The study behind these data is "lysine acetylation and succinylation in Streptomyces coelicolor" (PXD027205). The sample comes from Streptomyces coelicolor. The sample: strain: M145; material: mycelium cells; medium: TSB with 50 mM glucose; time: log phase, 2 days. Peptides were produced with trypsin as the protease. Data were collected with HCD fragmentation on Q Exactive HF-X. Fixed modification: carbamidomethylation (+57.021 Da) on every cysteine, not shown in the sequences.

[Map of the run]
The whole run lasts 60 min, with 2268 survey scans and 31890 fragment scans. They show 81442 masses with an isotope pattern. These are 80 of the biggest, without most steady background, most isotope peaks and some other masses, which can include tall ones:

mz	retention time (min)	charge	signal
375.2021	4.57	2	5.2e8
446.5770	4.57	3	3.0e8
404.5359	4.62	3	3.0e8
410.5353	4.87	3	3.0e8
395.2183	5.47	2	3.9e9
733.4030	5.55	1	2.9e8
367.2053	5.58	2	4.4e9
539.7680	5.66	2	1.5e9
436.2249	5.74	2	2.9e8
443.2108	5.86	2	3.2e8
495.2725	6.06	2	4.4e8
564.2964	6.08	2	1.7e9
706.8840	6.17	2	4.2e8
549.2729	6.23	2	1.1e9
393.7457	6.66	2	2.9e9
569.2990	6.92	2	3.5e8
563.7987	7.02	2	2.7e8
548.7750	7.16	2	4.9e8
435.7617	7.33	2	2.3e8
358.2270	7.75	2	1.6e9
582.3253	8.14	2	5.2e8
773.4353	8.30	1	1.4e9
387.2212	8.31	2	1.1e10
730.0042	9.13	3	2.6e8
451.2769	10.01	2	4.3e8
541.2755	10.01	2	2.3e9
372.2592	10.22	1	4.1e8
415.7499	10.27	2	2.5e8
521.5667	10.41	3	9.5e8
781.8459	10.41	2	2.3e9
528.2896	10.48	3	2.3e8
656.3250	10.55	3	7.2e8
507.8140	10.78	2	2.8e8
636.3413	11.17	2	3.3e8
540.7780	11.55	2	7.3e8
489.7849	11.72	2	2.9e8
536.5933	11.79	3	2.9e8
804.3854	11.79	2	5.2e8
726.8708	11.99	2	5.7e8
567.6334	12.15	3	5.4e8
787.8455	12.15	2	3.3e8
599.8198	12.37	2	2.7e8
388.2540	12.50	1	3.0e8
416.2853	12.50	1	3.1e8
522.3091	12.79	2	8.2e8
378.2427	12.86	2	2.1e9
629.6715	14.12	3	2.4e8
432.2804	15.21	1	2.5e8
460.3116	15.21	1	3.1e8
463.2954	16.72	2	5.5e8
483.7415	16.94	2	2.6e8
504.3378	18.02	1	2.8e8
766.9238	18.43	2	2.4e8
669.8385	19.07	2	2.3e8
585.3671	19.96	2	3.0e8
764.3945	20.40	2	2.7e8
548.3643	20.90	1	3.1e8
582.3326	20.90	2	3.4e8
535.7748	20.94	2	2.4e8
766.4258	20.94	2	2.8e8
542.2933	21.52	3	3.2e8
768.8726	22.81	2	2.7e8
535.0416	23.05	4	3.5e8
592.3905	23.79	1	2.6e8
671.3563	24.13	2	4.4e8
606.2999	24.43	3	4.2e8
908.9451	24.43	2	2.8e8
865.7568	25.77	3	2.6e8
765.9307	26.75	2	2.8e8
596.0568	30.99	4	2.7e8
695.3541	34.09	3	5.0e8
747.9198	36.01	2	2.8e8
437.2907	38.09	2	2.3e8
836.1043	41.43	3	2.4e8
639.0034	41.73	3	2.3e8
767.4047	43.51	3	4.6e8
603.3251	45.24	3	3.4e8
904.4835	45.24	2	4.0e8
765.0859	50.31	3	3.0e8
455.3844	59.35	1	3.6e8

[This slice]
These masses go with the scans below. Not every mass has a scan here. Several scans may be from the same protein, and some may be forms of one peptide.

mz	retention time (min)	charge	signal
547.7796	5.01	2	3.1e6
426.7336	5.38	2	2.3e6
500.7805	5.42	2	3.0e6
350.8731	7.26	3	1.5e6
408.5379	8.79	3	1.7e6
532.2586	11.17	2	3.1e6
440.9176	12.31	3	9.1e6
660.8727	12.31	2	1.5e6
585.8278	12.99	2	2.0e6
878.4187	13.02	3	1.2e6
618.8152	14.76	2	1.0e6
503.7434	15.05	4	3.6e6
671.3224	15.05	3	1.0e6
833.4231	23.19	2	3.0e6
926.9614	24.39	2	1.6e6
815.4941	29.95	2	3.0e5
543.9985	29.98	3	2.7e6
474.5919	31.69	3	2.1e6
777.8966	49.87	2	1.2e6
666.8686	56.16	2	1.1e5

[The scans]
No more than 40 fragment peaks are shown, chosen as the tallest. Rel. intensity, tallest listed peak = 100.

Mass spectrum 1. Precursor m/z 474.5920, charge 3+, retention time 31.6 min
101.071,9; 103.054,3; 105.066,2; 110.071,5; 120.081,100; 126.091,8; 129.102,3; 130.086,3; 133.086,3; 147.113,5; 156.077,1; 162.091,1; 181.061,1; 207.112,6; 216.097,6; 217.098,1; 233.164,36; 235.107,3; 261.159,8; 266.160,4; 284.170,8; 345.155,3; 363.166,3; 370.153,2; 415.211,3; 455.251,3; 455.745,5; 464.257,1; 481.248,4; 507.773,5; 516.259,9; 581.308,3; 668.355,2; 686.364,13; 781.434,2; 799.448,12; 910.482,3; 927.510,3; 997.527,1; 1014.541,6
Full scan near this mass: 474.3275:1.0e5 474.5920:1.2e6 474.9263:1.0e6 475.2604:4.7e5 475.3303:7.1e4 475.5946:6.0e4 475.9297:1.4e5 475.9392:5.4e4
First choice: FLFSQLK(ac)TMHK (firm)
Annotation:
101.071,9 = immonium Q; 103.054,3 = none; 105.066,2 = none; 110.071,5 = immonium H; 120.081,100 = immonium F; 126.091,8 = immonium K(ac)-NH3; 129.102,3 = y1-H2O; 130.086,3 = y1-NH3; 133.086,3 = none; 147.113,5 = y1; 156.077,1 = none; 162.091,1 = none; 181.061,1 = none; 207.112,6 = internal FS-CO; 216.097,6 = internal SQ; 217.098,1 = internal FS-H2O; 233.164,36 = a2; 235.107,3 = internal FS; 261.159,8 = b2; 266.160,4 = y2-H2O; 284.170,8 = y2; 345.155,3 = internal FSQ-H2O; 363.166,3 = internal FSQ; 370.153,2 = internal TMH; 415.211,3 = y3; 455.251,3 = y7-H2O^2; 455.745,5 = y7-NH3^2; 464.257,1 = y7^2; 481.248,4 = none; 507.773,5 = y8^2; 516.259,9 = y4; 581.308,3 = y9^2; 668.355,2 = y5-H2O; 686.364,13 = y5; 781.434,2 = y6-H2O; 799.448,12 = y6; 910.482,3 = y7-NH3; 927.510,3 = y7; 997.527,1 = none; 1014.541,6 = y8

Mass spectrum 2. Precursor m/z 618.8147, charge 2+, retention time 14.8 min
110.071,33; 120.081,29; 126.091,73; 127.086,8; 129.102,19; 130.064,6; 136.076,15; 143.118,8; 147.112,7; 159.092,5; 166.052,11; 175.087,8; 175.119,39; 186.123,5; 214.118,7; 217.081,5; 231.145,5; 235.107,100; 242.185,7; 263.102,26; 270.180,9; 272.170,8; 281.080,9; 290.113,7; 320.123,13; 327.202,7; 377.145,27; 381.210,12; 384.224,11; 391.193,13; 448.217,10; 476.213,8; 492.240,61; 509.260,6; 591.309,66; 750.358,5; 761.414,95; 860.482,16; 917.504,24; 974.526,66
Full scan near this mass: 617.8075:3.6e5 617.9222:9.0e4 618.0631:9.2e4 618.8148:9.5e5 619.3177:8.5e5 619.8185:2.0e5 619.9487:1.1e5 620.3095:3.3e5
First choice: DFGGVK(ac)VTTDR (firm)
Annotation:
110.071,33 = none; 120.081,29 = immonium F; 126.091,73 = immonium K(ac)-NH3; 127.086,8 = none; 129.102,19 = none; 130.064,6 = none; 136.076,15 = none; 143.118,8 = immonium K(ac); 147.112,7 = none; 159.092,5 = none; 166.052,11 = none; 175.087,8 = none; 175.119,39 = y1; 186.123,5 = none; 214.118,7 = internal GGV; 217.081,5 = internal TD; 231.145,5 = none; 235.107,100 = a2; 242.185,7 = internal VK(ac)-CO; 263.102,26 = b2; 270.180,9 = internal VK(ac); 272.170,8 = none; 281.080,9 = none; 290.113,7 = none; 320.123,13 = b3; 327.202,7 = internal GVK(ac); 377.145,27 = b4; 381.210,12 = y6^2; 384.224,11 = internal GGVK(ac); 391.193,13 = y3; 448.217,10 = a5; 476.213,8 = b5; 492.240,61 = y4; 509.260,6 = none; 591.309,66 = y5; 750.358,5 = none; 761.414,95 = y6; 860.482,16 = y7; 917.504,24 = y8; 974.526,66 = y9

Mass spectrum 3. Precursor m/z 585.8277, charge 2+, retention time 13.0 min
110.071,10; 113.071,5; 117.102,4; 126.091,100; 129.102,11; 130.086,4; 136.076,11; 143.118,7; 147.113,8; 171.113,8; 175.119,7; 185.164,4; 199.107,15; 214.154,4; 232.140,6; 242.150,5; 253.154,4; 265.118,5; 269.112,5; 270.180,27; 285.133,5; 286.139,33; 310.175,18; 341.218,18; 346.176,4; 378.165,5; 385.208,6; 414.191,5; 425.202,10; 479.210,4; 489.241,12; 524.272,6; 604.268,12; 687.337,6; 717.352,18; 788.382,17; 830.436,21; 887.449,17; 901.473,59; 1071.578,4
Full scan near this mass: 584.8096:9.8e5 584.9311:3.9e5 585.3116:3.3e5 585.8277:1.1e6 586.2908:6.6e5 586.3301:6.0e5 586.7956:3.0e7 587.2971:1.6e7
First choice: VK(ac)ALLDQEGR (firm)
Annotation:
110.071,10 = none; 113.071,5 = none; 117.102,4 = none; 126.091,100 = immonium K(ac)-NH3; 129.102,11 = none; 130.086,4 = none; 136.076,11 = none; 143.118,7 = immonium K(ac); 147.113,8 = none; 171.113,8 = none; 175.119,7 = y1; 185.164,4 = none; 199.107,15 = none; 214.154,4 = none; 232.140,6 = y2; 242.150,5 = none; 253.154,4 = b2-NH3; 265.118,5 = none; 269.112,5 = none; 270.180,27 = b2; 285.133,5 = none; 286.139,33 = none; 310.175,18 = none; 341.218,18 = b3; 346.176,4 = none; 378.165,5 = none; 385.208,6 = none; 414.191,5 = none; 425.202,10 = none; 479.210,4 = none; 489.241,12 = y4; 524.272,6 = none; 604.268,12 = y5; 687.337,6 = none; 717.352,18 = y6; 788.382,17 = none; 830.436,21 = y7; 887.449,17 = none; 901.473,59 = y8; 1071.578,4 = y9

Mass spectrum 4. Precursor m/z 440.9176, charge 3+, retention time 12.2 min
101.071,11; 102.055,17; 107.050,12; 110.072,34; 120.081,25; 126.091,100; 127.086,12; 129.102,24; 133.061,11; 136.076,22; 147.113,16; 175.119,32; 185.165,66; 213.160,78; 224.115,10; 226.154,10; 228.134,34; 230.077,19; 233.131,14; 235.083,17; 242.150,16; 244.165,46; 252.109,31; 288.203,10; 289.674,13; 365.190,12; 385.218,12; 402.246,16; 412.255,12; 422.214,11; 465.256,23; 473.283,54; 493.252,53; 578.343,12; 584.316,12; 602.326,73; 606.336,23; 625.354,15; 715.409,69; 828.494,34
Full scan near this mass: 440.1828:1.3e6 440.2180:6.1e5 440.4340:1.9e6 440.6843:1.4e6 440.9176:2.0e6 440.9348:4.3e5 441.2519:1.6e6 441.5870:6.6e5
First choice: AK(ac)NHLLEANLR (firm)
Annotation:
101.071,11 = none; 102.055,17 = immonium E; 107.050,12 = none; 110.072,34 = immonium H; 120.081,25 = none; 126.091,100 = immonium K(ac)-NH3; 127.086,12 = none; 129.102,24 = none; 133.061,11 = none; 136.076,22 = none; 147.113,16 = none; 175.119,32 = y1; 185.165,66 = none; 213.160,78 = none; 224.115,10 = internal NH-CO; 226.154,10 = none; 228.134,34 = internal NL; 230.077,19 = none; 233.131,14 = none; 235.083,17 = none; 242.150,16 = b2; 244.165,46 = none; 252.109,31 = internal NH; 288.203,10 = y2; 289.674,13 = none; 365.190,12 = internal NHL; 385.218,12 = y3-NH3; 402.246,16 = y3; 412.255,12 = none; 422.214,11 = internal K(ac)NH; 465.256,23 = a4; 473.283,54 = y4; 493.252,53 = b4; 578.343,12 = a5; 584.316,12 = y5-H2O; 602.326,73 = y5; 606.336,23 = b5; 625.354,15 = y10^2; 715.409,69 = y6; 828.494,34 = y7

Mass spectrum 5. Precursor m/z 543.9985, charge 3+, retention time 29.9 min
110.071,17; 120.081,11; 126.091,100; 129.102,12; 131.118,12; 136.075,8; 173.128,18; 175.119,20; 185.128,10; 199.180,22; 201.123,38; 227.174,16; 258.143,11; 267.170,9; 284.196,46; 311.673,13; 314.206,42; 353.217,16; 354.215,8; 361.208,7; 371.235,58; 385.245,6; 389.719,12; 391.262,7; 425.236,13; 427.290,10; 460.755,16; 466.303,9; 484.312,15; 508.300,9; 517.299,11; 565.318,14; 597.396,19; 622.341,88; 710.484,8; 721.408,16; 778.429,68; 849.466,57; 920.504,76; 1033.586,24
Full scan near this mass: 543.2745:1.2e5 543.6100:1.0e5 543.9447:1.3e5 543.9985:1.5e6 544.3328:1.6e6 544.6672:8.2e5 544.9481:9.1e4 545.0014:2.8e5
First choice: LK(ac)SLLIAAGVGGHPVR (firm)
Annotation:
110.071,17 = immonium H; 120.081,11 = none; 126.091,100 = immonium K(ac)-NH3; 129.102,12 = none; 131.118,12 = none; 136.075,8 = none; 173.128,18 = internal SL-CO; 175.119,20 = y1; 185.128,10 = internal IA; 199.180,22 = internal LL-CO; 201.123,38 = internal SL; 227.174,16 = internal LL; 258.143,11 = internal K(ac)S; 267.170,9 = b2-NH3; 284.196,46 = b2; 311.673,13 = y6^2; 314.206,42 = internal SLL; 353.217,16 = b3-H2O; 354.215,8 = y3-NH3; 361.208,7 = y7^2; 371.235,58 = none; 385.245,6 = none; 389.719,12 = y8^2; 391.262,7 = b7^2; 425.236,13 = y9^2; 427.290,10 = internal SLLI; 460.755,16 = y10^2; 466.303,9 = b4-H2O; 484.312,15 = b4; 508.300,9 = y4; 517.299,11 = y11^2; 565.318,14 = y5; 597.396,19 = b5; 622.341,88 = y6; 710.484,8 = b6; 721.408,16 = y7; 778.429,68 = y8; 849.466,57 = y9; 920.504,76 = y10; 1033.586,24 = y11

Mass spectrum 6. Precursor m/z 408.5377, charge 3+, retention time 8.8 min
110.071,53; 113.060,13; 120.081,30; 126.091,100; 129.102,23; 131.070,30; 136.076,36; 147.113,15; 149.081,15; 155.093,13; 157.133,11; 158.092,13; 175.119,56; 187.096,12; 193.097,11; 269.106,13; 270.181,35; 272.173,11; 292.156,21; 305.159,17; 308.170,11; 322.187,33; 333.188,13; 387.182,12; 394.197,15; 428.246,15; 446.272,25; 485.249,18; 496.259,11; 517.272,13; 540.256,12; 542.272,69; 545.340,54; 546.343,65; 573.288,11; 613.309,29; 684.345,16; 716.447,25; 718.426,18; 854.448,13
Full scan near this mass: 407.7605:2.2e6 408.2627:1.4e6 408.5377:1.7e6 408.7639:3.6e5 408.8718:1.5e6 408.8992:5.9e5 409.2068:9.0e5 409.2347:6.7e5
First choice: TMHK(ac)AAGYFR (firm)
Annotation:
110.071,53 = immonium H; 113.060,13 = none; 120.081,30 = immonium F; 126.091,100 = immonium K(ac)-NH3; 129.102,23 = none; 131.070,30 = none; 136.076,36 = immonium Y; 147.113,15 = none; 149.081,15 = none; 155.093,13 = none; 157.133,11 = none; 158.092,13 = y1-NH3; 175.119,56 = y1; 187.096,12 = none; 193.097,11 = none; 269.106,13 = internal MH; 270.181,35 = none; 272.173,11 = none; 292.156,21 = none; 305.159,17 = y2-NH3; 308.170,11 = internal HK(ac); 322.187,33 = y2; 333.188,13 = none; 387.182,12 = none; 394.197,15 = none; 428.246,15 = none; 446.272,25 = none; 485.249,18 = y3; 496.259,11 = y8^2; 517.272,13 = none; 540.256,12 = b4; 542.272,69 = y4; 545.340,54 = none; 546.343,65 = none; 573.288,11 = none; 613.309,29 = y5; 684.345,16 = y6; 716.447,25 = none; 718.426,18 = none; 854.448,13 = y7

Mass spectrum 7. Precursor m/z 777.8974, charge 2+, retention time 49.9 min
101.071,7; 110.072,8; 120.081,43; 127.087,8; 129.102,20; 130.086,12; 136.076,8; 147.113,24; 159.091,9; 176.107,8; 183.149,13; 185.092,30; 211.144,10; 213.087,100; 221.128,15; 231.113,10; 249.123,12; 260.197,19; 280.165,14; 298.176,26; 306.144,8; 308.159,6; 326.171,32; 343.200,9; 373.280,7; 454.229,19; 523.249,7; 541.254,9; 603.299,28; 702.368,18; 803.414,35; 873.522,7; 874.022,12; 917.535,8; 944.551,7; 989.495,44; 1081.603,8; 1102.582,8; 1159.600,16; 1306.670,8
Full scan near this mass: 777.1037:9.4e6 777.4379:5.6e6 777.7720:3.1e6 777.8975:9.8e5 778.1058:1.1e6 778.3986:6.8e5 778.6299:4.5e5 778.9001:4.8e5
First choice: FTFGLWTVGWQGR (firm)
Annotation:
101.071,7 = immonium Q; 110.072,8 = none; 120.081,43 = immonium F; 127.087,8 = none; 129.102,20 = none; 130.086,12 = none; 136.076,8 = none; 147.113,24 = none; 159.091,9 = immonium W; 176.107,8 = none; 183.149,13 = none; 185.092,30 = none; 211.144,10 = none; 213.087,100 = none; 221.128,15 = a2; 231.113,10 = b2-H2O; 249.123,12 = b2; 260.197,19 = none; 280.165,14 = none; 298.176,26 = none; 306.144,8 = internal TFG; 308.159,6 = none; 326.171,32 = none; 343.200,9 = none; 373.280,7 = none; 454.229,19 = none; 523.249,7 = none; 541.254,9 = none; 603.299,28 = y5; 702.368,18 = y6; 803.414,35 = y7; 873.522,7 = none; 874.022,12 = none; 917.535,8 = none; 944.551,7 = none; 989.495,44 = y8; 1081.603,8 = none; 1102.582,8 = y9; 1159.600,16 = y10; 1306.670,8 = y11

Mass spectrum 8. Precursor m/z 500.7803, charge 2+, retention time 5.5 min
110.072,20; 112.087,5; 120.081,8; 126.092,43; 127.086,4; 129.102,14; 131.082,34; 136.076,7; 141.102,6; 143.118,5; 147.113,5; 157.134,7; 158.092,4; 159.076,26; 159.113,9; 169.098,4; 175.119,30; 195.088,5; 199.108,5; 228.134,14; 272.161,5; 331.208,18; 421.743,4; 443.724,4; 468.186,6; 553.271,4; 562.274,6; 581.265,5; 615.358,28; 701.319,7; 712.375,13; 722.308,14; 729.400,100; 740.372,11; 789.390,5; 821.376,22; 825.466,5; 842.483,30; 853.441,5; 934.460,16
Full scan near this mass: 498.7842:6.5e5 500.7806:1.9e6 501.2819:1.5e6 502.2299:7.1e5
First choice: SAINNK(ac)GVR (firm)
Annotation:
110.072,20 = none; 112.087,5 = immonium R-NH3; 120.081,8 = none; 126.092,43 = immonium K(ac)-NH3; 127.086,4 = none; 129.102,14 = none; 131.082,34 = a2; 136.076,7 = none; 141.102,6 = none; 143.118,5 = immonium K(ac); 147.113,5 = none; 157.134,7 = none; 158.092,4 = y1-NH3; 159.076,26 = b2; 159.113,9 = none; 169.098,4 = none; 175.119,30 = y1; 195.088,5 = none; 199.108,5 = none; 228.134,14 = internal IN; 272.161,5 = b3; 331.208,18 = y3; 421.743,4 = y7^2; 443.724,4 = none; 468.186,6 = none; 553.271,4 = none; 562.274,6 = none; 581.265,5 = none; 615.358,28 = y5; 701.319,7 = none; 712.375,13 = y6-NH3; 722.308,14 = none; 729.400,100 = y6; 740.372,11 = none; 789.390,5 = none; 821.376,22 = none; 825.466,5 = none; 842.483,30 = y7; 853.441,5 = none; 934.460,16 = none

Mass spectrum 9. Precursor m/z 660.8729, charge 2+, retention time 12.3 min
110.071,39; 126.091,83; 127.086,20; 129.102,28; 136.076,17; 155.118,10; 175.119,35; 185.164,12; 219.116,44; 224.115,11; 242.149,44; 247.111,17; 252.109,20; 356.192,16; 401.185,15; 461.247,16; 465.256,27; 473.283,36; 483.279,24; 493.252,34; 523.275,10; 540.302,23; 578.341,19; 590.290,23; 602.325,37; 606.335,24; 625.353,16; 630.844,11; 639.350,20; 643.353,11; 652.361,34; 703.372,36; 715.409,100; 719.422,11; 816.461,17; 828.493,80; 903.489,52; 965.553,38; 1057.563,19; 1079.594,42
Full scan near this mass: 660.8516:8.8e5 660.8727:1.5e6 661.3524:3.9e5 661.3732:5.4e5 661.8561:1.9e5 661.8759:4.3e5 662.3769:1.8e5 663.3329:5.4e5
Same neutral mass as scan 4, at another charge and at about the same time. Recurring here: that scan's b4, b5, y1, y4, y5, y6, y7 and y10^2.
First choice: AK(ac)NHLLEANLR (firm)
Annotation:
110.071,39 = immonium H; 126.091,83 = immonium K(ac)-NH3; 127.086,20 = none; 129.102,28 = none; 136.076,17 = none; 155.118,10 = none; 175.119,35 = y1; 185.164,12 = none; 219.116,44 = none; 224.115,11 = internal NH-CO; 242.149,44 = b2; 247.111,17 = none; 252.109,20 = internal NH; 356.192,16 = b3; 401.185,15 = none; 461.247,16 = none; 465.256,27 = a4; 473.283,36 = y4; 483.279,24 = y8^2; 493.252,34 = b4; 523.275,10 = none; 540.302,23 = y9^2; 578.341,19 = a5; 590.290,23 = none; 602.325,37 = y5; 606.335,24 = b5; 625.353,16 = y10^2; 630.844,11 = none; 639.350,20 = none; 643.353,11 = none; 652.361,34 = precursor-NH3^2; 703.372,36 = none; 715.409,100 = y6; 719.422,11 = b6; 816.461,17 = none; 828.493,80 = y7; 903.489,52 = none; 965.553,38 = y8; 1057.563,19 = none; 1079.594,42 = y9

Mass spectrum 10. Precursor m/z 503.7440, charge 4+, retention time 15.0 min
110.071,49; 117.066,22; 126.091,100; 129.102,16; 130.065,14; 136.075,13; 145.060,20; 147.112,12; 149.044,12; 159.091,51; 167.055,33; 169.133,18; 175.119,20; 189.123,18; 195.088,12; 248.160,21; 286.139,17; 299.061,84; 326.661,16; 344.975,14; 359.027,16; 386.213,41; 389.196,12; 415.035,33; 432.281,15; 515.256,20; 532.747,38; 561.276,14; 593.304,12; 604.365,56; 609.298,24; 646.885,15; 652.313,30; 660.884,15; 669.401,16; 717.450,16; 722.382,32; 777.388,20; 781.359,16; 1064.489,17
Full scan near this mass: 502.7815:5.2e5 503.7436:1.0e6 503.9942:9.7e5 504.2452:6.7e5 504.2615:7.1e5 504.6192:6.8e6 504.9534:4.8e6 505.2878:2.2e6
First choice: SGWK(ac)GHGPVPWEHEPNR (firm)
Annotation:
110.071,49 = immonium H; 117.066,22 = a2; 126.091,100 = immonium K(ac)-NH3; 129.102,16 = none; 130.065,14 = none; 136.075,13 = none; 145.060,20 = b2; 147.112,12 = none; 149.044,12 = none; 159.091,51 = immonium W; 167.055,33 = none; 169.133,18 = none; 175.119,20 = y1; 189.123,18 = none; 195.088,12 = none; 248.160,21 = none; 286.139,17 = none; 299.061,84 = none; 326.661,16 = y5^2; 344.975,14 = none; 359.027,16 = none; 386.213,41 = y3; 389.196,12 = none; 415.035,33 = none; 432.281,15 = none; 515.256,20 = y4; 532.747,38 = y8^2; 561.276,14 = y14^3; 593.304,12 = none; 604.365,56 = none; 609.298,24 = internal PVPWE; 646.885,15 = none; 652.313,30 = y5; 660.884,15 = none; 669.401,16 = none; 717.450,16 = none; 722.382,32 = none; 777.388,20 = none; 781.359,16 = y6; 1064.489,17 = y8

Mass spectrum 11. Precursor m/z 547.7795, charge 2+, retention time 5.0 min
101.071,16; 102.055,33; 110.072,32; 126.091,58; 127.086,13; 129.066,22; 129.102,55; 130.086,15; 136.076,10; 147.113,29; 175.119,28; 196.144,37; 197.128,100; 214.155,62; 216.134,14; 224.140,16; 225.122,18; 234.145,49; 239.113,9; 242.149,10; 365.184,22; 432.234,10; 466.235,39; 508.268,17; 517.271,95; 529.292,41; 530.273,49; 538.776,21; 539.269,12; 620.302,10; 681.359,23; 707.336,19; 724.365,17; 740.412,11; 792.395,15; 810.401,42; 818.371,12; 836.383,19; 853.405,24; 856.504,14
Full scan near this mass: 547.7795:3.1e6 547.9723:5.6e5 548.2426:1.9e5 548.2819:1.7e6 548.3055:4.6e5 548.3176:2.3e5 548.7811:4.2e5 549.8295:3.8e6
First choice: QIESK(carb)TMSK (good)
Annotation:
101.071,16 = a1; 102.055,33 = immonium E; 110.072,32 = none; 126.091,58 = none; 127.086,13 = none; 129.066,22 = none; 129.102,55 = y1-H2O; 130.086,15 = y1-NH3; 136.076,10 = none; 147.113,29 = y1; 175.119,28 = none; 196.144,37 = none; 197.128,100 = none; 214.155,62 = a2; 216.134,14 = y2-H2O; 224.140,16 = b2-H2O; 225.122,18 = b2-NH3; 234.145,49 = y2; 239.113,9 = none; 242.149,10 = b2; 365.184,22 = y3; 432.234,10 = none; 466.235,39 = y4; 508.268,17 = none; 517.271,95 = none; 529.292,41 = none; 530.273,49 = none; 538.776,21 = precursor-H2O^2; 539.269,12 = precursor-NH3^2; 620.302,10 = y5-NH3; 681.359,23 = none; 707.336,19 = y6-NH3; 724.365,17 = y6; 740.412,11 = none; 792.395,15 = none; 810.401,42 = none; 818.371,12 = none; 836.383,19 = y7-NH3; 853.405,24 = y7; 856.504,14 = none

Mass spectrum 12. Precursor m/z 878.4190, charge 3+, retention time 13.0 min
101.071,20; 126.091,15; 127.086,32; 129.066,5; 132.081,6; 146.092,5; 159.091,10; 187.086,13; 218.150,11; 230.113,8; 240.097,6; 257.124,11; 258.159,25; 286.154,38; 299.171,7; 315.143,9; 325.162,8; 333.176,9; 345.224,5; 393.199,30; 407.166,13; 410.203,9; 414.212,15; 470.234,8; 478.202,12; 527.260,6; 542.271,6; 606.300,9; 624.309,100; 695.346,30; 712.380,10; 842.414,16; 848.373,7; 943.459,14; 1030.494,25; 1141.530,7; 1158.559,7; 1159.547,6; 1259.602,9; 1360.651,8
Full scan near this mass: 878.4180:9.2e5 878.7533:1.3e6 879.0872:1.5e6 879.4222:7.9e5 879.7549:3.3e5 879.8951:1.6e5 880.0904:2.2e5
First choice: VWQQK(ac)TTGCAATTQSTFAPGHDAK (firm)
Annotation:
101.071,20 = immonium Q; 126.091,15 = immonium K(ac)-NH3; 127.086,32 = none; 129.066,5 = none; 132.081,6 = none; 146.092,5 = none; 159.091,10 = immonium W; 187.086,13 = none; 218.150,11 = y2; 230.113,8 = internal TQ; 240.097,6 = none; 257.124,11 = internal QQ; 258.159,25 = a2; 286.154,38 = b2; 299.171,7 = internal QK(ac); 315.143,9 = internal WQ; 325.162,8 = none; 333.176,9 = y3; 345.224,5 = none; 393.199,30 = none; 407.166,13 = internal PGHD; 410.203,9 = none; 414.212,15 = b3; 470.234,8 = y4; 478.202,12 = internal PGHDA; 527.260,6 = y5; 542.271,6 = b4; 606.300,9 = y6-H2O; 624.309,100 = y6; 695.346,30 = y7; 712.380,10 = b5; 842.414,16 = y8; 848.373,7 = none; 943.459,14 = y9; 1030.494,25 = y10; 1141.530,7 = y11-NH3; 1158.559,7 = y11; 1159.547,6 = none; 1259.602,9 = y12; 1360.651,8 = y13

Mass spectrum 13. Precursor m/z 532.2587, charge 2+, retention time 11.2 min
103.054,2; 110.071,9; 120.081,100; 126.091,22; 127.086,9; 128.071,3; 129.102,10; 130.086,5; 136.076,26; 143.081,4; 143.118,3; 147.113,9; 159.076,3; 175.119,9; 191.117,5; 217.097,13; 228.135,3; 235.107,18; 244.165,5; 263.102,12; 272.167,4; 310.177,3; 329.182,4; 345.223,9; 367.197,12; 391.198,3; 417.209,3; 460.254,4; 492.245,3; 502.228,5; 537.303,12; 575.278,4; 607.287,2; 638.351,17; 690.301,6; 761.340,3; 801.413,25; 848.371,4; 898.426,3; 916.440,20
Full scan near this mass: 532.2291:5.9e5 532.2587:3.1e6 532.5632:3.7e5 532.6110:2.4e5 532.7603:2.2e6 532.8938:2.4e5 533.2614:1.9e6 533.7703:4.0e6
First choice: FDYTK(ac)GYK (firm)
Annotation:
103.054,2 = none; 110.071,9 = none; 120.081,100 = immonium F; 126.091,22 = immonium K(ac)-NH3; 127.086,9 = none; 128.071,3 = none; 129.102,10 = y1-H2O; 130.086,5 = y1-NH3; 136.076,26 = immonium Y; 143.081,4 = none; 143.118,3 = immonium K(ac); 147.113,9 = y1; 159.076,3 = none; 175.119,9 = none; 191.117,5 = none; 217.097,13 = none; 228.135,3 = internal K(ac)G; 235.107,18 = a2; 244.165,5 = none; 263.102,12 = b2; 272.167,4 = none; 310.177,3 = y2; 329.182,4 = internal TK(ac)G; 345.223,9 = none; 367.197,12 = y3; 391.198,3 = internal K(ac)GY; 417.209,3 = none; 460.254,4 = none; 492.245,3 = internal YTK(ac)G; 502.228,5 = none; 537.303,12 = y4; 575.278,4 = none; 607.287,2 = none; 638.351,17 = y5; 690.301,6 = none; 761.340,3 = none; 801.413,25 = y6; 848.371,4 = none; 898.426,3 = y7-H2O; 916.440,20 = y7

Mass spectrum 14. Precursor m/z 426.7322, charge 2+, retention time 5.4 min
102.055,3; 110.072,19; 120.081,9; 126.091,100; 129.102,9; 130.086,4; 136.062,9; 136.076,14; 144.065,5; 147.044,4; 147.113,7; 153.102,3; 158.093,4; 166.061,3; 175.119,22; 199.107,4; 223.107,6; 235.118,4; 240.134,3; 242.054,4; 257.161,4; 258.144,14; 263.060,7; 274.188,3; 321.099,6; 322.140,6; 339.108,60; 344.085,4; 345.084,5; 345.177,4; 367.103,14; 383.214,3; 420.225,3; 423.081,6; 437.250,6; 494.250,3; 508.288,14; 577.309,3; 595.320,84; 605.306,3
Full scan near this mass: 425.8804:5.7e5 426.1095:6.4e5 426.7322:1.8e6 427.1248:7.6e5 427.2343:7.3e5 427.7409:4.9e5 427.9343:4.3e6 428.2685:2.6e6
First choice: SK(ac)SAYVR (firm)
Annotation:
102.055,3 = none; 110.072,19 = none; 120.081,9 = none; 126.091,100 = immonium K(ac)-NH3; 129.102,9 = none; 130.086,4 = none; 136.062,9 = none; 136.076,14 = immonium Y; 144.065,5 = none; 147.044,4 = none; 147.113,7 = none; 153.102,3 = none; 158.093,4 = y1-NH3; 166.061,3 = none; 175.119,22 = y1; 199.107,4 = none; 223.107,6 = none; 235.118,4 = none; 240.134,3 = b2-H2O; 242.054,4 = none; 257.161,4 = y2-NH3; 258.144,14 = b2; 263.060,7 = none; 274.188,3 = y2; 321.099,6 = none; 322.140,6 = internal SAY; 339.108,60 = none; 344.085,4 = none; 345.084,5 = none; 345.177,4 = b3; 367.103,14 = none; 383.214,3 = y6^2; 420.225,3 = y3-NH3; 423.081,6 = none; 437.250,6 = y3; 494.250,3 = none; 508.288,14 = y4; 577.309,3 = y5-H2O; 595.320,84 = y5; 605.306,3 = none

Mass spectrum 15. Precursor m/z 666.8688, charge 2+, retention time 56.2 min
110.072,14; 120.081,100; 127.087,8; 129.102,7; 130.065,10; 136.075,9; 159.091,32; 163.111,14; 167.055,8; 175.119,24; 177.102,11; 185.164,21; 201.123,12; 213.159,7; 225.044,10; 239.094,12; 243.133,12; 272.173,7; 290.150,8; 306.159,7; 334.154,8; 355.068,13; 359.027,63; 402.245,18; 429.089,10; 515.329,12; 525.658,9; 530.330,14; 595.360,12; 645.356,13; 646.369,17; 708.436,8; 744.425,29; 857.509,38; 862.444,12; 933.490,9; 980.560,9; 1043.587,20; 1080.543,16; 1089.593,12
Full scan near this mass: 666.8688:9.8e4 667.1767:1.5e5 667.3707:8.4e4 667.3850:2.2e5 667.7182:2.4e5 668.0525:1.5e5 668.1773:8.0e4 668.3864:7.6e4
First choice: AAFWLVDLLER (firm)
Annotation:
110.072,14 = none; 120.081,100 = immonium F; 127.087,8 = none; 129.102,7 = none; 130.065,10 = none; 136.075,9 = none; 159.091,32 = immonium W; 163.111,14 = none; 167.055,8 = none; 175.119,24 = y1; 177.102,11 = none; 185.164,21 = internal LV-CO; 201.123,12 = none; 213.159,7 = internal LV; 225.044,10 = none; 239.094,12 = none; 243.133,12 = internal LE; 272.173,7 = none; 290.150,8 = b3; 306.159,7 = internal FW-CO; 334.154,8 = internal FW; 355.068,13 = none; 359.027,63 = none; 402.245,18 = none; 429.089,10 = none; 515.329,12 = none; 525.658,9 = none; 530.330,14 = y4; 595.360,12 = none; 645.356,13 = y5; 646.369,17 = none; 708.436,8 = none; 744.425,29 = y6; 857.509,38 = y7; 862.444,12 = none; 933.490,9 = none; 980.560,9 = none; 1043.587,20 = y8; 1080.543,16 = none; 1089.593,12 = none

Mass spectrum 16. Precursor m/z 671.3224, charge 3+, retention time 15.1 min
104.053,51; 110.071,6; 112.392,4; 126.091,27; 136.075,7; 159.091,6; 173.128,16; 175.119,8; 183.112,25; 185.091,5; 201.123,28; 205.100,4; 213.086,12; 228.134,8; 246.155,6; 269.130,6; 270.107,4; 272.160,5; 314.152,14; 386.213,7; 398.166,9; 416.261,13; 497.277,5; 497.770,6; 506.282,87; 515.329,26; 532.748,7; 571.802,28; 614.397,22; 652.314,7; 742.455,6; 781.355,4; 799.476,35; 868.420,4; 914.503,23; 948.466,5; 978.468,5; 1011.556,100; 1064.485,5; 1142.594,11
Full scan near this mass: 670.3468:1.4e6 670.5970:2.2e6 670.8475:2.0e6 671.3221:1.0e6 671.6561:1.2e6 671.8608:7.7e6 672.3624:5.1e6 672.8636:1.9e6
Same neutral mass as scan 10, at another charge and at about the same time. Shared peaks include scan 10's y1, y3, y5, y6, y8 and y8^2.
First choice: SGWK(ac)GHGPVPWEHEPNR (good)
Annotation:
104.053,51 = none; 110.071,6 = immonium H; 112.392,4 = none; 126.091,27 = immonium K(ac)-NH3; 136.075,7 = none; 159.091,6 = immonium W; 173.128,16 = none; 175.119,8 = y1; 183.112,25 = none; 185.091,5 = none; 201.123,28 = none; 205.100,4 = none; 213.086,12 = none; 228.134,8 = none; 246.155,6 = none; 269.130,6 = none; 270.107,4 = none; 272.160,5 = none; 314.152,14 = none; 386.213,7 = y3; 398.166,9 = none; 416.261,13 = none; 497.277,5 = none; 497.770,6 = none; 506.282,87 = none; 515.329,26 = none; 532.748,7 = y8^2; 571.802,28 = none; 614.397,22 = none; 652.314,7 = y5; 742.455,6 = none; 781.355,4 = y6; 799.476,35 = none; 868.420,4 = none; 914.503,23 = none; 948.466,5 = b9; 978.468,5 = none; 1011.556,100 = none; 1064.485,5 = y8; 1142.594,11 = none

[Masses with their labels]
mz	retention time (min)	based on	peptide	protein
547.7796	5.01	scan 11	QIESK(carb)TMSK	hrdB
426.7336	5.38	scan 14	SK(ac)SAYVR	Secreted FAD-binding protein (Q9EX55)
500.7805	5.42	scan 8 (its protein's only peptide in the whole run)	SAINNK(ac)GVR	Acetyltransferase (Q9KYX5) (rests on one peptide)
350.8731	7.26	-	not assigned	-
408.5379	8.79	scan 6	TMHK(ac)AAGYFR	Secreted FAD-binding protein (Q9EX55)
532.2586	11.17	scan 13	FDYTK(ac)GYK	hrdB
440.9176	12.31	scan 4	AK(ac)NHLLEANLR	hrdB
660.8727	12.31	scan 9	AK(ac)NHLLEANLR	hrdB
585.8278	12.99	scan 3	VK(ac)ALLDQEGR	Core domain-containing protein (Q9X819)
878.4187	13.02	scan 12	VWQQK(ac)TTGCAATTQSTFAPGHDAK	Uncharacterized protein (O69893)
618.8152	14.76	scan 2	DFGGVK(ac)VTTDR	Core domain-containing protein (Q9X819)
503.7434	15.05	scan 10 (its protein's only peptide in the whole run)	SGWK(ac)GHGPVPWEHEPNR	DUF3151 domain-containing protein (Q9X8R4) (rests on one peptide)
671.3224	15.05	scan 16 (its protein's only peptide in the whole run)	SGWK(ac)GHGPVPWEHEPNR	DUF3151 domain-containing protein (Q9X8R4) (rests on one peptide)
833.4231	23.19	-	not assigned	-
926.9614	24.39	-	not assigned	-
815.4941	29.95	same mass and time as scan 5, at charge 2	LK(ac)SLLIAAGVGGHPVR	Uncharacterized protein (O69893)
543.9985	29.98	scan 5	LK(ac)SLLIAAGVGGHPVR	Uncharacterized protein (O69893)
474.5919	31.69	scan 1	FLFSQLK(ac)TMHK	Secreted FAD-binding protein (Q9EX55)
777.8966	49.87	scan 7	FTFGLWTVGWQGR	xylA
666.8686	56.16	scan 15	AAFWLVDLLER	xylA

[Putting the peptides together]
- Scans 1, 6 and 14: 3 peptides of Secreted FAD-binding protein (SCO6272, Q9EX55). These scans cover residues 314-330 and 391-397 of its 550 residues.
- Scans 2 and 3: 2 peptides of Core domain-containing protein (SCO2161, Q9X819). These scans cover residues 24-33 and 68-78 of its 118 residues.
- Scans 4, 9, 11 and 13: 3 peptides of RNA polymerase principal sigma factor HrdB (hrdB, P18183). These scans cover residues 274-284, 318-325 and 488-496 of its 511 residues.
- Scans 5 and 12: 2 peptides of Uncharacterized protein (SCO5605, O69893). These scans cover residues 30-69 of its 103 residues.
- Scans 7 and 15: 2 peptides of Xylose isomerase (xylA, Q9L0B8). These scans cover residues 11-23 and 267-277 of its 387 residues.